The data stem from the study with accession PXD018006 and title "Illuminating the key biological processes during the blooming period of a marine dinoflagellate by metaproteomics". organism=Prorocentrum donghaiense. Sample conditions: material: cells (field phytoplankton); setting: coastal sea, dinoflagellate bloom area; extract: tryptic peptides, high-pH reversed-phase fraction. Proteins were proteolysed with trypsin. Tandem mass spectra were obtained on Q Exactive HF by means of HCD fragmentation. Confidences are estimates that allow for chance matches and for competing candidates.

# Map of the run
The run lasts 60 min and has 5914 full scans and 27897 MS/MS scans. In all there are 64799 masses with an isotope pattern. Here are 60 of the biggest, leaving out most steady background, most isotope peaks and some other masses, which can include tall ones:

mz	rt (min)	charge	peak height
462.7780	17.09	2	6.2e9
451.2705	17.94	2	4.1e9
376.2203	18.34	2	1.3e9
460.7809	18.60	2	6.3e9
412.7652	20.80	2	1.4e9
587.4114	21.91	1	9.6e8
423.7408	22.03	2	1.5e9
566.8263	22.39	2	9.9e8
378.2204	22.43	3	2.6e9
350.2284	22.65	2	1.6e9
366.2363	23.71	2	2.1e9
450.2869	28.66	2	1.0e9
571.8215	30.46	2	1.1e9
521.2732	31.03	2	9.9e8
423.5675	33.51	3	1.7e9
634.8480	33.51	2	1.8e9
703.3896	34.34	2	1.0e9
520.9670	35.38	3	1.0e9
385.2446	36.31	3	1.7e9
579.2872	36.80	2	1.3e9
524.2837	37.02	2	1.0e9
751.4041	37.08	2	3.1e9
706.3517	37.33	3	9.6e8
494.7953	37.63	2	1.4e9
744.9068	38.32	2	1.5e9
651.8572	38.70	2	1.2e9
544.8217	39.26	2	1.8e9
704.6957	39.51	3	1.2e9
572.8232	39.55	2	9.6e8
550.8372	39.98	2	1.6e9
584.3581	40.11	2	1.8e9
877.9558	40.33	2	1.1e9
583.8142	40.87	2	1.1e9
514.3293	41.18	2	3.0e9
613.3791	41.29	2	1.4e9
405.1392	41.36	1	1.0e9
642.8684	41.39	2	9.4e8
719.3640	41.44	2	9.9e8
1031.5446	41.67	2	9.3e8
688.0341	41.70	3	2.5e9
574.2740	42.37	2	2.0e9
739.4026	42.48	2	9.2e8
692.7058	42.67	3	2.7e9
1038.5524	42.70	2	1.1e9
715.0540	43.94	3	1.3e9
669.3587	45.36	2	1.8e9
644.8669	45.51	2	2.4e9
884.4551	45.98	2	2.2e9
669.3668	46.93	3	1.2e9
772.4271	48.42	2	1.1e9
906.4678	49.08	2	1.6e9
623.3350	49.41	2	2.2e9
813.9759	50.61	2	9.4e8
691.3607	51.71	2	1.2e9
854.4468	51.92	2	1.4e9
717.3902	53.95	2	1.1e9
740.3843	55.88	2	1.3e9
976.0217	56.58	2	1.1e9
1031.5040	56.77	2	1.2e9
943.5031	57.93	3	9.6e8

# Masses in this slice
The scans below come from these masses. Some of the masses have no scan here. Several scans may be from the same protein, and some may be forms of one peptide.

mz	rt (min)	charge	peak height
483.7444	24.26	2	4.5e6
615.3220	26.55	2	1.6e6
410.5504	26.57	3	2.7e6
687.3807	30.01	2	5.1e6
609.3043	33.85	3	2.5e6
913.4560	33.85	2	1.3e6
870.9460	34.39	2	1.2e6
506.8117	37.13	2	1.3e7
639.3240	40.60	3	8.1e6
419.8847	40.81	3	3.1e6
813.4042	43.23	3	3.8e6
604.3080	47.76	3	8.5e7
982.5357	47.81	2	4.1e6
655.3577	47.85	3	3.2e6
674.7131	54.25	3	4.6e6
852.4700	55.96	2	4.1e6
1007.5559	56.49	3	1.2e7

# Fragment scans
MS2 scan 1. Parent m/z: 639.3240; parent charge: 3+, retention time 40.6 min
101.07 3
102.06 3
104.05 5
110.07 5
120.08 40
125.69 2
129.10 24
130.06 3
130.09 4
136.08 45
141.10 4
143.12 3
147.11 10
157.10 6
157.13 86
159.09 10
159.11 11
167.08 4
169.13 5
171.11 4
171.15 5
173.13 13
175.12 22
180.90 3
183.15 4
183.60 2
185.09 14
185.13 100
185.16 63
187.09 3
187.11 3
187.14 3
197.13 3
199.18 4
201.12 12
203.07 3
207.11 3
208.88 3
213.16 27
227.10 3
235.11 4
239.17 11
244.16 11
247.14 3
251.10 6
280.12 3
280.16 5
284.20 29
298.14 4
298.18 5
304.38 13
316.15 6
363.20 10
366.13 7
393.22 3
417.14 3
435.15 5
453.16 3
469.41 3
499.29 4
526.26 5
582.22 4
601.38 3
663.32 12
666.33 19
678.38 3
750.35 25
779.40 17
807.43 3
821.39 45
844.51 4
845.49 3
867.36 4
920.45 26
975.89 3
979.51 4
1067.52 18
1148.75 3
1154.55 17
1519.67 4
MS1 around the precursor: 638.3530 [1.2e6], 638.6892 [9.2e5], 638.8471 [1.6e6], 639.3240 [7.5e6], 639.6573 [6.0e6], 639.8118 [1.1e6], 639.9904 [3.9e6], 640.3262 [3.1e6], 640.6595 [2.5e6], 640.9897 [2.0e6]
Suggested sequence: ALVISDYSFVASHYTSR 0.99
Peaks accounted for: y(1) = 175.12, y(3) = 363.20, y(4) = 526.26, y(5) = 663.32, y(6) = 750.35, y(7) = 821.39, y(8) = 920.45, y(9) = 1067.52, y(10) = 1154.55, y(13) = 1519.67, b(2) = 185.13, b(3) = 284.20, a(2) = 157.13, VA-28 internal = 143.12, VA internal = 171.11, IS-28 internal = 173.13, LV-28 internal = 185.16, IS internal = 201.12, SD internal = 203.07, LV internal = 213.16, SF internal = 235.11, FV internal = 247.14, YS internal = 251.10, ISD-18 internal = 298.14, ISD internal = 316.15, SDY internal = 366.13, SDYS internal = 453.16, imm H = 110.07, imm F = 120.08, imm Y = 136.08

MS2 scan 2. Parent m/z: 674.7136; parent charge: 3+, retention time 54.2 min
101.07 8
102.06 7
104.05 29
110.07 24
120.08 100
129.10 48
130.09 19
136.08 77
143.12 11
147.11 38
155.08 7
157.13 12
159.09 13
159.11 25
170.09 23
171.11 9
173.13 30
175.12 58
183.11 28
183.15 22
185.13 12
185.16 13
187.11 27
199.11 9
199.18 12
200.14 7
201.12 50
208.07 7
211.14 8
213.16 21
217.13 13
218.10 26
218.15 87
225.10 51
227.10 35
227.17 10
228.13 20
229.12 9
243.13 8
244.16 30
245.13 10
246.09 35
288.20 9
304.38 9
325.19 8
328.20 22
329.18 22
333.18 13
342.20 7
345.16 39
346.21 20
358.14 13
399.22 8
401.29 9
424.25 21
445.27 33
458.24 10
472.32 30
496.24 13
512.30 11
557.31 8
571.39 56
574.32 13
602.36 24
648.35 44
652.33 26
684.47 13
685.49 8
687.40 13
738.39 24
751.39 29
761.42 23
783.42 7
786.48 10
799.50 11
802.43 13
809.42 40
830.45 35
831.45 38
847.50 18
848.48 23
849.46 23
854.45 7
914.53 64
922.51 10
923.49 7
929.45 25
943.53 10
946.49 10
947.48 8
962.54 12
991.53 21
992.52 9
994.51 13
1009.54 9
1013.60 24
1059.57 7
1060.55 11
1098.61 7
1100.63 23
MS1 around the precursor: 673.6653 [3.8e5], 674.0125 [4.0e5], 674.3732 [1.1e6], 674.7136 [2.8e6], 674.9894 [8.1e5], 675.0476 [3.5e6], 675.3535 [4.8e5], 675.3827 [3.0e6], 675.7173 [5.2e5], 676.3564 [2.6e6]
Suggested sequence: GANRLPEAISVDDIVALIR 0.99
Peaks accounted for: y(1) = 175.12, y(2) = 288.20, y(3) = 401.29, y(4) = 472.32, y(5) = 571.39, y(6) = 684.47, y(7) = 799.50, y(8) = 914.53, y(9) = 1013.60, y(10) = 1100.63, b(5) = 512.30, b(7) = 738.39, b(8) = 809.42, b(9) = 922.51, b(10) = 1009.54, b(3)-18 = 225.10, b(10)-18 = 991.53, b(10)-17 = 992.52, b(16)-18^2+ = 802.43, a(2) = 101.07, imm E = 102.06

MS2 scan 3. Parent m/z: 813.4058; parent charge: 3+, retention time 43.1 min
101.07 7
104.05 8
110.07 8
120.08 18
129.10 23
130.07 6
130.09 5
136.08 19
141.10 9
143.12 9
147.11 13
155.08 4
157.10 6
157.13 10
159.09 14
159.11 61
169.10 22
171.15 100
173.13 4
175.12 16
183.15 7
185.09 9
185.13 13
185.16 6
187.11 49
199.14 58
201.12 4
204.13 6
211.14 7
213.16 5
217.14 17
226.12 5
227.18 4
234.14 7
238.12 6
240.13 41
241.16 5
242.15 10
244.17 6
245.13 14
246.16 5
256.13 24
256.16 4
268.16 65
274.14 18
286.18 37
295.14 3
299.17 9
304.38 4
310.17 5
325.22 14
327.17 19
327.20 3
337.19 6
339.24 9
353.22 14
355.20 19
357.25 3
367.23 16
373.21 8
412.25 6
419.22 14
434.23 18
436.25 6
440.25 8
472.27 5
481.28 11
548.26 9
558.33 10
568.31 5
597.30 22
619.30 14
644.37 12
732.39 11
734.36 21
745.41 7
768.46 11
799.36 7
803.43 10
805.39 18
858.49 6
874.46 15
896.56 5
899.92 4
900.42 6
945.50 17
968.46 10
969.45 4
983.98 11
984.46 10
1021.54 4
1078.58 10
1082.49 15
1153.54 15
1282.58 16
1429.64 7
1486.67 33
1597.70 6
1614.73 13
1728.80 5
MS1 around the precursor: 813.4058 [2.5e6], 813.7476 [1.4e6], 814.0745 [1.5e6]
Suggested sequence: VVSVSPAALQGFEANYAHYSTAR 0.99
Peaks accounted for: y(1) = 175.12, y(2) = 246.16, y(4) = 434.23, y(5) = 597.30, y(6) = 734.36, y(7) = 805.39, y(8) = 968.46, y(9) = 1082.49, y(10) = 1153.54, y(11) = 1282.58, y(12) = 1429.64, y(13) = 1486.67, y(14) = 1614.73, y(16)^2+ = 899.92, y(18)^2+ = 983.98, b(2) = 199.14, b(3) = 286.18, y(14)-17 = 1597.70, y(14)-17^2+ = 799.36, b(3)-18 = 268.16, b(4)-18 = 367.23, a(2) = 171.15, PA-28 internal = 141.10, SP-28 internal = 157.10, AL-28 internal = 157.13, VS-28 internal = 159.11, PA internal = 169.10, SP internal = 185.09, AL internal = 185.13, VS internal = 187.11, SPA-18 internal = 238.12, PAA internal = 240.13, LQ internal = 242.15, SPA internal = 256.13, SVS internal = 274.14, LQG internal = 299.17, SPAA internal = 327.17, PAAL internal = 353.22, VSPA internal = 355.20, VSVS internal = 373.21, PAALQ internal = 481.28, imm Q = 101.07, imm H = 110.07, imm F = 120.08, imm Y = 136.08, y(16)^2+ 13C = 900.42

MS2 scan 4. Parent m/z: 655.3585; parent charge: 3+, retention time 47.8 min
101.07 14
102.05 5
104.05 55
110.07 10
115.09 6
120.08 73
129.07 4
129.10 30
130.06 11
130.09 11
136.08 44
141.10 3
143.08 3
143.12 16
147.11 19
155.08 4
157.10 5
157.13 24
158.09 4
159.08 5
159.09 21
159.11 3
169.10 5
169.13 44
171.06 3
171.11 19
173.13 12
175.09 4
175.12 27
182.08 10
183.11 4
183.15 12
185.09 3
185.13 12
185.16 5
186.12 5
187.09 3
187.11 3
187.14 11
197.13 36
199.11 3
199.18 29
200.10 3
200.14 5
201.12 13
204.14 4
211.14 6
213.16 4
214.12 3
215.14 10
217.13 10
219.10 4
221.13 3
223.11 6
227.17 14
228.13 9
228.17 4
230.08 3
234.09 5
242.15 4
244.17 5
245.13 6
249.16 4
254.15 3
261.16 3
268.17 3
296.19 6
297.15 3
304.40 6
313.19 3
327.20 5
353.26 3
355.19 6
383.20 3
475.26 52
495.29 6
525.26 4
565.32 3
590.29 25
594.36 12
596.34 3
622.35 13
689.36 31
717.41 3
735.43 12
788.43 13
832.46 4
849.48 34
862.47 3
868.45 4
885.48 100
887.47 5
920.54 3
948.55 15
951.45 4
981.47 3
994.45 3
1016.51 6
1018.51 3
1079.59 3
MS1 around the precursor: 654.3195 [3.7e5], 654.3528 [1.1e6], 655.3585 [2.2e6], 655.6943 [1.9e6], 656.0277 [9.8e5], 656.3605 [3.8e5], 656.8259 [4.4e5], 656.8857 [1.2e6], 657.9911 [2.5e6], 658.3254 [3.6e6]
Suggested sequence: TPGVPLGINVMPVVDGGVSR 0.99
Peaks accounted for: y(1) = 175.12, y(5) = 475.26, y(6) = 590.29, y(7) = 689.36, y(8) = 788.43, y(9) = 885.48, y(10) = 1016.51, b(2) = 199.11, b(4) = 355.19, b(6) = 565.32, b(7) = 622.35, b(8) = 735.43, b(9) = 849.48, b(10) = 948.55, b(11) = 1079.59, y(1)-17 = 158.09, y(2)-17 = 245.13, y(9)-17 = 868.45, b(9)-17 = 832.46, a(2) = 171.11, a(3) = 228.13, a(4) = 327.20, a(7) = 594.36, GGV internal = 214.12, DGG internal = 230.08, PGV internal = 254.15, PLG internal = 268.17, PVV internal = 296.19, PLGIN internal = 495.29, PVVDGG internal = 525.26, imm M = 104.05

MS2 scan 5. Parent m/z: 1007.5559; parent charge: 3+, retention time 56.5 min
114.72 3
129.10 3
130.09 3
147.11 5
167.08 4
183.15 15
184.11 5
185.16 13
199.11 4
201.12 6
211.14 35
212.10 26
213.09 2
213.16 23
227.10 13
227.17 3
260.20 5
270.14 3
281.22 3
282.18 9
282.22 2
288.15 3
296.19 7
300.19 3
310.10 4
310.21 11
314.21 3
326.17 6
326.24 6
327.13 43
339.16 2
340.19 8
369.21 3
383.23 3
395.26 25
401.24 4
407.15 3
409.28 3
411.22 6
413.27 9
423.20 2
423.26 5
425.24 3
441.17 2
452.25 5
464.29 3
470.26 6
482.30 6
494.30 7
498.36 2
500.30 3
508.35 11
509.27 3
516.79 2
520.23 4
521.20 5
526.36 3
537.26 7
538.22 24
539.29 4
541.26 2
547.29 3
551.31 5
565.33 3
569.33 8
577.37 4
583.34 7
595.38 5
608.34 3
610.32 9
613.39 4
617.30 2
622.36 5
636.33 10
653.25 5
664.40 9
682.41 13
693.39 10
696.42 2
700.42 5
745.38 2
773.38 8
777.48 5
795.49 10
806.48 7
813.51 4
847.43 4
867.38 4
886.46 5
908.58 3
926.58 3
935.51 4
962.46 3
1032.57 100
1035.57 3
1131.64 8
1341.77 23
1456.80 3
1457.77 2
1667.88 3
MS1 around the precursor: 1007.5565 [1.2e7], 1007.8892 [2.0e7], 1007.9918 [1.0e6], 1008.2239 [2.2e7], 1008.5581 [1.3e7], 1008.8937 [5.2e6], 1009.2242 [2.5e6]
Suggested sequence: VLLSISSLLTDPNPNDPLVPEIAQAYLK 0.99
Peaks accounted for: y(1) = 147.11, y(2) = 260.20, y(3) = 423.26, y(4) = 494.30, y(5) = 622.36, y(6) = 693.39, y(7) = 806.48, y(8) = 935.51, y(9) = 1032.57, y(9)^2+ = 516.79, y(10) = 1131.64, y(12) = 1341.77, y(13) = 1456.80, y(15) = 1667.88, b(2) = 213.16, b(3) = 326.24, b(4) = 413.27, b(5) = 526.36, b(6) = 613.39, b(7) = 700.42, b(8) = 813.51, b(9) = 926.58, y(1)-18 = 129.10, y(1)-17 = 130.09, b(4)-18 = 395.26, b(5)-18 = 508.35, b(6)-18 = 595.38, b(7)-18 = 682.41, b(8)-18 = 795.49, b(9)-18 = 908.58, a(2) = 185.16, a(5) = 498.36, PL-28 internal = 183.15, PN-28 internal = 184.11, PE-28 internal = 199.11, LS internal = 201.12, PL internal = 211.14, PN internal = 212.10, DP internal = 213.09, PE internal = 227.10, LL internal = 227.17, SIS-18 internal = 270.14, SIS internal = 288.15, LLS-18 internal = 296.19, PLV internal = 310.21, LLS internal = 314.21, DPL internal = 326.17, DPN internal = 327.13, PEI internal = 340.19, LSIS internal = 401.24, PEIA internal = 411.22, PNPN internal = 423.20, DPLV internal = 425.24, NPND internal = 441.17, PNDPL internal = 537.26, PNPND internal = 538.22, PEIAQA internal = 610.32, PNDPLV internal = 636.33

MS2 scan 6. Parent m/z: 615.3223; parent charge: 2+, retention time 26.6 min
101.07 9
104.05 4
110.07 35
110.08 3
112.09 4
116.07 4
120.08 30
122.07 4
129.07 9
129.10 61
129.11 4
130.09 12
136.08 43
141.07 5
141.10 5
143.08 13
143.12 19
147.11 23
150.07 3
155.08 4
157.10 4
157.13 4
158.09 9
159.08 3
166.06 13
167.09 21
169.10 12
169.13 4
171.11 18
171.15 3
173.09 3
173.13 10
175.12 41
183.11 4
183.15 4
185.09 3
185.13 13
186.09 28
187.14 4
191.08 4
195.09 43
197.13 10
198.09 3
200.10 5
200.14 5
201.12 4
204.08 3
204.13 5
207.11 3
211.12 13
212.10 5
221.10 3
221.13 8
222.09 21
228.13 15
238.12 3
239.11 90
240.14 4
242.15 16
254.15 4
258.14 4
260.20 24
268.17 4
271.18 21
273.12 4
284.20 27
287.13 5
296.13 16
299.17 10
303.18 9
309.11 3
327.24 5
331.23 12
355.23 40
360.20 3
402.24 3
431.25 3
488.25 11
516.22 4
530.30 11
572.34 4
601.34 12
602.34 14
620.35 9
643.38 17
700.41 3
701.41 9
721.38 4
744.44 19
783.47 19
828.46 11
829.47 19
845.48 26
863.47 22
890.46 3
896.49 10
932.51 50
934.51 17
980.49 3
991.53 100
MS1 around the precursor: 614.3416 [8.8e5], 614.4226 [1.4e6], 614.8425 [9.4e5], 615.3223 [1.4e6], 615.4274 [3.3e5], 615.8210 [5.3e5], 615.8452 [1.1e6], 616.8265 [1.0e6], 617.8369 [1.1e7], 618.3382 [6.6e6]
Suggested sequence: THGAGSVLQFGR 0.90
Peaks accounted for: y(1) = 175.12, y(5) = 620.35, y(8) = 863.47, y(9) = 934.51, y(10) = 991.53, b(2) = 239.11, b(3) = 296.13, y(1)-17 = 158.09, b(2)-18 = 221.10, b(10)-18 = 980.49, a(2) = 211.12, GAG internal = 186.09, GAGS internal = 273.12, imm Q = 101.07, imm H = 110.07, imm R-17 = 112.09, imm F = 120.08, imm R = 129.11

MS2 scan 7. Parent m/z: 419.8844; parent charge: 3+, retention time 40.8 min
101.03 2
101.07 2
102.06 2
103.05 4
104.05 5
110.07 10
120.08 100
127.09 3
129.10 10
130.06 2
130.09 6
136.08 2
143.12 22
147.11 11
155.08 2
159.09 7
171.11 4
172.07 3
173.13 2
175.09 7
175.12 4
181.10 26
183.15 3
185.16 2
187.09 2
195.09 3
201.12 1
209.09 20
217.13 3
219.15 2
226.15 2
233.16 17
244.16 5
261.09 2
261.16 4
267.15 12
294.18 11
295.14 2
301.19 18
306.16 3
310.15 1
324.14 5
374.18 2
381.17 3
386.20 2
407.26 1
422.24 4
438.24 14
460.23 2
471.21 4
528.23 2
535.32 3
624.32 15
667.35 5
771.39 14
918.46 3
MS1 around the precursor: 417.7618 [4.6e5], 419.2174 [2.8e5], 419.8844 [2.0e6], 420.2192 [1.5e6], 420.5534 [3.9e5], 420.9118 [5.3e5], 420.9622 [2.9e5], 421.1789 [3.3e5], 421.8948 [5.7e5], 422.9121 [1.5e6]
Suggested sequence: EPLFFWHGPK 0.99
Peaks accounted for: y(1) = 147.11, y(2) = 244.16, y(3) = 301.19, y(4) = 438.24, y(5) = 624.32, y(6) = 771.39, y(6)^2+ = 386.20, y(7) = 918.46, y(1)-18 = 129.10, y(1)-17 = 130.09, y(2)-18 = 226.15, b(2)-18 = 209.09, a(1) = 102.06, GP-28 internal = 127.09, GP internal = 155.08, HG internal = 195.09, LF-28 internal = 233.16, LF internal = 261.16, FF-28 internal = 267.15, FF internal = 295.14, WH internal = 324.14, WHG internal = 381.17, FWH internal = 471.21, FWHG internal = 528.23, imm H = 110.07, imm F = 120.08, imm W = 159.09

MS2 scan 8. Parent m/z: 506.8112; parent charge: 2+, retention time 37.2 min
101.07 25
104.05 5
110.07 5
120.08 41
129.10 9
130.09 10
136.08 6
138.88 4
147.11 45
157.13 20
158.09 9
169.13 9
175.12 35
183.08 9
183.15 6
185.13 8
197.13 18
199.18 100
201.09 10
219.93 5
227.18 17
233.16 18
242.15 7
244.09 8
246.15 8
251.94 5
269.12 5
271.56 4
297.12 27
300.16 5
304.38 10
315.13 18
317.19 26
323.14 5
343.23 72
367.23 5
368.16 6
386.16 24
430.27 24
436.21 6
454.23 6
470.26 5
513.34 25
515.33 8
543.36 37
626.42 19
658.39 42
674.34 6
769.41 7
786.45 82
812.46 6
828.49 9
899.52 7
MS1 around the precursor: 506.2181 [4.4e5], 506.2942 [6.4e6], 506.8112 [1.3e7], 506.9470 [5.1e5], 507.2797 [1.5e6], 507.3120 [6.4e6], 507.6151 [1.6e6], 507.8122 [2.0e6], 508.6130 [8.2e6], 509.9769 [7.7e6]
Suggested sequence: LIQDILAAR 0.99
Peaks accounted for: y(1) = 175.12, y(2) = 246.15, y(3) = 317.19, y(4) = 430.27, y(5) = 543.36, y(6) = 658.39, y(7) = 786.45, y(8) = 899.52, b(2) = 227.18, b(4) = 470.26, y(1)-17 = 158.09, y(3)-17 = 300.16, y(7)-17 = 769.41, a(2) = 199.18, LA-28 internal = 157.13, LA internal = 185.13, IQ internal = 242.15, QD internal = 244.09, imm Q = 101.07

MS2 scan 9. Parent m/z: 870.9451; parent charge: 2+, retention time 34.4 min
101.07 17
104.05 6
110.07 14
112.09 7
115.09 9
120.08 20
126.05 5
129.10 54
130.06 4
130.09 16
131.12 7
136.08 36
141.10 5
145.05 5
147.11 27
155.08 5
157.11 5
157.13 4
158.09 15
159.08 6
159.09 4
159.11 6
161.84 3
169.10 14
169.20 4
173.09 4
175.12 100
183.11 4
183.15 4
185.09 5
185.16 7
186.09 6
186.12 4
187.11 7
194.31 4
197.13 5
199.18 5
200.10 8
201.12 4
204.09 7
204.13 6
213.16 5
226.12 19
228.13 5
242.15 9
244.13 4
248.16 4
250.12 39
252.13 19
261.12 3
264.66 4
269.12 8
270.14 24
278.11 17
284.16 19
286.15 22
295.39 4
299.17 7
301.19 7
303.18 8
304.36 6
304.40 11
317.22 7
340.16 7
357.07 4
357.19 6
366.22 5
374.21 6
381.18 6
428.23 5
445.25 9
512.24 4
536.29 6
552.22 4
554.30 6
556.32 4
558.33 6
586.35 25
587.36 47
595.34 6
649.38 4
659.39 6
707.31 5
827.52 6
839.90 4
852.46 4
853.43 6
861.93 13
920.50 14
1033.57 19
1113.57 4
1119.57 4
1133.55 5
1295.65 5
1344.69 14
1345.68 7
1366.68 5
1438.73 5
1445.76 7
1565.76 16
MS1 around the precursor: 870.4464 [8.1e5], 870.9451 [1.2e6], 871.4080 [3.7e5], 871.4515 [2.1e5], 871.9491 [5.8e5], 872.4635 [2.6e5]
Suggested sequence: NYTGDRLNFTLAAQR via the M+1 peak 0.99
Peaks accounted for: y(1) = 175.12, y(2) = 303.18, y(3) = 374.21, y(4) = 445.25, y(5) = 558.33, y(6) = 659.39, y(8) = 920.50, y(9) = 1033.57, y(10)^2+ = 595.34, b(2) = 278.11, b(6) = 707.31, b(11) = 1295.65, b(12) = 1366.68, b(14) = 1565.76, y(1)-18 = 157.11, y(1)-17 = 158.09, y(2)-17 = 286.15, y(3)-17 = 357.19, y(4)-17 = 428.23, y(12)-17 = 1344.69, y(13)-17 = 1445.76, a(2) = 250.12, parent-17^2+ = 861.93, imm Q = 101.07, imm R-17 = 112.09, imm F = 120.08, imm Y = 136.08

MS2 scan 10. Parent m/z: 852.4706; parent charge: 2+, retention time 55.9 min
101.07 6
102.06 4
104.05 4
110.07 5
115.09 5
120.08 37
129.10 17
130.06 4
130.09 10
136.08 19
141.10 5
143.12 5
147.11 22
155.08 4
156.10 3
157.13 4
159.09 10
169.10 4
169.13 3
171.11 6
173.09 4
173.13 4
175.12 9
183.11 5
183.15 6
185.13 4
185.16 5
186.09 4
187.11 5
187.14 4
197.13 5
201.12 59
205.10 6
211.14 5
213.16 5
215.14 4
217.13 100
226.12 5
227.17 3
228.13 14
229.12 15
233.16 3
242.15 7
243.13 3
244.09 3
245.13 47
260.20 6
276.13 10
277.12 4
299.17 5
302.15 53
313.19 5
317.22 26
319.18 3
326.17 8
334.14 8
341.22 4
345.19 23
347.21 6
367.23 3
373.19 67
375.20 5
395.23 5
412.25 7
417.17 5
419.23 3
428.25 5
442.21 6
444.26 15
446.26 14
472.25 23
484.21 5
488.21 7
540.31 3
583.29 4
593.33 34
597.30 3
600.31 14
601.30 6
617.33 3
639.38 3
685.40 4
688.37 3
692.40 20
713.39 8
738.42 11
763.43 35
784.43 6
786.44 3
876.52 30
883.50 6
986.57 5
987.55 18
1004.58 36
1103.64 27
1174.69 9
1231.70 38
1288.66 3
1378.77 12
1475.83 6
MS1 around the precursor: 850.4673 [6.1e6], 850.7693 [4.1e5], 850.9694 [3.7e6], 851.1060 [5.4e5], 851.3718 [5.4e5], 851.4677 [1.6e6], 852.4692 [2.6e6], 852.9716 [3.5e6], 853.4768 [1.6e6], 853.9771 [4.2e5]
Suggested sequence: DIPFGAVQLAVFEGLK 0.99
Peaks accounted for: y(1) = 147.11, y(2) = 260.20, y(3) = 317.22, y(4) = 446.26, y(5) = 593.33, y(6) = 692.40, y(7) = 763.43, y(8) = 876.52, y(9) = 1004.58, y(10) = 1103.64, y(11) = 1174.69, y(12) = 1231.70, y(13) = 1378.77, y(14) = 1475.83, y(14)^2+ = 738.42, b(2) = 229.12, b(3) = 326.17, b(6) = 601.30, y(1)-18 = 129.10, y(1)-17 = 130.09, y(4)-18 = 428.25, y(9)-18 = 986.57, y(9)-17 = 987.55, y(15)-17^2+ = 786.44, b(6)-18 = 583.29, a(2) = 201.12, AV-28 internal = 143.12, LA-28 internal = 157.13, AV internal = 171.11, IP-28 internal = 183.15, LA internal = 185.13, FG internal = 205.10, IP internal = 211.14, PF-28 internal = 217.13, VQ internal = 228.13, QL internal = 242.15, PF internal = 245.13, FGA internal = 276.13, FE internal = 277.12, AVQ internal = 299.17, PFG internal = 302.15, QLA internal = 313.19, FEG internal = 334.14, VQL internal = 341.22, PFGA internal = 373.19, FGAV internal = 375.20, AVQL internal = 412.25, PFGAV internal = 472.25, PFGAVQ internal = 600.31, imm Q = 101.07, imm E = 102.06, imm F = 120.08

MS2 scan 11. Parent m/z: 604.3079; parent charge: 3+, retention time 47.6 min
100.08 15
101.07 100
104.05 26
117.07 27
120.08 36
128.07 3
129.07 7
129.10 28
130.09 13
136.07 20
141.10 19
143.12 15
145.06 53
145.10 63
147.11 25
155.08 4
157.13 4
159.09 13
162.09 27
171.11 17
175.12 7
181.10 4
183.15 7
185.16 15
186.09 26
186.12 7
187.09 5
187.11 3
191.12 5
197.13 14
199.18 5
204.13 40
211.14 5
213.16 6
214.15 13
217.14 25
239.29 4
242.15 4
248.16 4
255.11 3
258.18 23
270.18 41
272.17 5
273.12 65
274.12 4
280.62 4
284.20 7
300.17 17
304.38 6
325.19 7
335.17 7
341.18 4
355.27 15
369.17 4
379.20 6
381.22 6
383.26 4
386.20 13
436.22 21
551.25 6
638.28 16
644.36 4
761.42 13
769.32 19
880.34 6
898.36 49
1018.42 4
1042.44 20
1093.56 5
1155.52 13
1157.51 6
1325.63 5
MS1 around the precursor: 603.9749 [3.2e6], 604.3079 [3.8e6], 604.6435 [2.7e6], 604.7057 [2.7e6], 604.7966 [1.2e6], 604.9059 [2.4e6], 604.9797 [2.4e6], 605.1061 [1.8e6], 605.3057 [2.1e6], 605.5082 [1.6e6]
Suggested sequence: SGQIVGILKEM(+15.99)SDTMGK via the M+1 peak 0.99
Peaks accounted for: y(1) = 147.11, y(2) = 204.13, y(3) = 335.17, y(4) = 436.22, y(5) = 551.25, y(6) = 638.28, y(9) = 1042.44, y(10) = 1155.52, y(12) = 1325.63, b(2) = 145.06, b(3) = 273.12, b(4) = 386.20, y(1)-18 = 129.10, y(1)-17 = 130.09, y(2)-18 = 186.12, y(2)-17 = 187.11, b(3)-18 = 255.11, b(4)-17 = 369.17, a(2) = 117.07, IVG internal = 270.18, GIL internal = 284.20, ILK internal = 355.27, IVGI internal = 383.26, imm Q = 101.07, imm M = 104.05

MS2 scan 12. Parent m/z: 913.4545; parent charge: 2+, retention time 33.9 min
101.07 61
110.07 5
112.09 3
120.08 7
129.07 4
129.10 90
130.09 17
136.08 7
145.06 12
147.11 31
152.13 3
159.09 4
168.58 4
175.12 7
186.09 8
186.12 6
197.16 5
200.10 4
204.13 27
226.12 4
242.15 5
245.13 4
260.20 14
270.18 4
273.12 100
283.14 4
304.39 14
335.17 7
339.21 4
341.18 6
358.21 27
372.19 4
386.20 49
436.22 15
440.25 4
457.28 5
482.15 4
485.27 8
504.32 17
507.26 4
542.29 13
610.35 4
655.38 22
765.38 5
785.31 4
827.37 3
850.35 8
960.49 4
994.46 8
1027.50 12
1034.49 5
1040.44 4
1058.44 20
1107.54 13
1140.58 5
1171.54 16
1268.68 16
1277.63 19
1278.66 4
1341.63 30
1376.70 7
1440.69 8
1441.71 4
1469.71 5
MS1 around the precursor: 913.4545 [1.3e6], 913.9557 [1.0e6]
Suggested sequence: SGQIVGILKEM(+15.99)SDTM(+15.99)GK 0.99
Peaks accounted for: y(1) = 147.11, y(2) = 204.13, y(9) = 1058.44, y(10) = 1171.54, y(12) = 1341.63, y(13) = 1440.69, b(2) = 145.06, b(3) = 273.12, b(4) = 386.20, b(5) = 485.27, b(6) = 542.29, b(7) = 655.38, y(1)-18 = 129.10, y(1)-17 = 130.09, y(2)-18 = 186.12, y(9)-18 = 1040.44, y(10)-64 = 1107.54, y(12)-64 = 1277.63, y(13)-64 = 1376.70, a(3) = 245.13, a(4) = 358.21, a(5) = 457.28, GQ internal = 186.09, QI internal = 242.15, IVG internal = 270.18, imm Q = 101.07

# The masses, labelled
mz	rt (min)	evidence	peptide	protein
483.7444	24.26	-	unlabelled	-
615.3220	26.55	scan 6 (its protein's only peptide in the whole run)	THGAGSVLQFGR	COX assembly mitochondrial protein (A0ABN9XXD0) (rests on one peptide)
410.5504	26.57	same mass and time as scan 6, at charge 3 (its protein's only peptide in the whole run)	THGAGSVLQFGR	COX assembly mitochondrial protein (A0ABN9XXD0) (rests on one peptide)
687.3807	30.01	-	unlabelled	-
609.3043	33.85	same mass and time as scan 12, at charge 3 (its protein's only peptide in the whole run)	SGQIVGILKEM(+15.99)SDTM(+15.99)GK	Phage tail tape measure protein (A0ABN9R484) (rests on one peptide)
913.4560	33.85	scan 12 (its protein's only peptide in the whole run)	SGQIVGILKEM(+15.99)SDTM(+15.99)GK	Phage tail tape measure protein (A0ABN9R484) (rests on one peptide)
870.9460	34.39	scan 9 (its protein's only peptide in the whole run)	NYTGDRLNFTLAAQR via the M+1 peak	Uncharacterized protein (A0ABN9RE82) (rests on one peptide)
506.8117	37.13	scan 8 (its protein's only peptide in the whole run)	LIQDILAAR	Anticodon-binding domain-containing protein (A0ABN9TI24) (rests on one peptide)
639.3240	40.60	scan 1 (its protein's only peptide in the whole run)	ALVISDYSFVASHYTSR	Carbamoyl-phosphate synthase small subunit N-terminal domain-containing protein (A0ABN9UV47) (rests on one peptide)
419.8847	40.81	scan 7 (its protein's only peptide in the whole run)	EPLFFWHGPK	Prolyl 4-hydroxylase alpha subunit Fe(2+) 2OG dioxygenase domain-containing protein (A0ABN9U7F8) (rests on one peptide)
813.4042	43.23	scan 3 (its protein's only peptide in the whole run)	VVSVSPAALQGFEANYAHYSTAR	Mei2-like C-terminal RNA recognition motif domain-containing protein (A0ABN9T5J9) (rests on one peptide)
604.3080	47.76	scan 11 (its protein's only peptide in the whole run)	SGQIVGILKEM(+15.99)SDTMGK via the M+1 peak	Phage tail tape measure protein (A0ABN9R484) (rests on one peptide)
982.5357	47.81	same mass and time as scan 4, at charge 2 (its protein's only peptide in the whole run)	TPGVPLGINVMPVVDGGVSR	Ubiquinol-cytochrome C reductase hinge domain-containing protein (A0ABN9Y7C7) (rests on one peptide)
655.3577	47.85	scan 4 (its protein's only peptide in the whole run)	TPGVPLGINVMPVVDGGVSR	Ubiquinol-cytochrome C reductase hinge domain-containing protein (A0ABN9Y7C7) (rests on one peptide)
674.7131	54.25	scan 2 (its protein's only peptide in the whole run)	GANRLPEAISVDDIVALIR	Bifunctional lysine-specific demethylase and histidyl-hydroxylase (A0ABN9TK37) (rests on one peptide)
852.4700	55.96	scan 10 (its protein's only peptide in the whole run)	DIPFGAVQLAVFEGLK	Uncharacterized protein (A0ABN9VQX0) (rests on one peptide)
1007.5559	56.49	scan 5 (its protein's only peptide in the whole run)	VLLSISSLLTDPNPNDPLVPEIAQAYLK	UBC core domain-containing protein (A0ABN9R9G5) (rests on one peptide)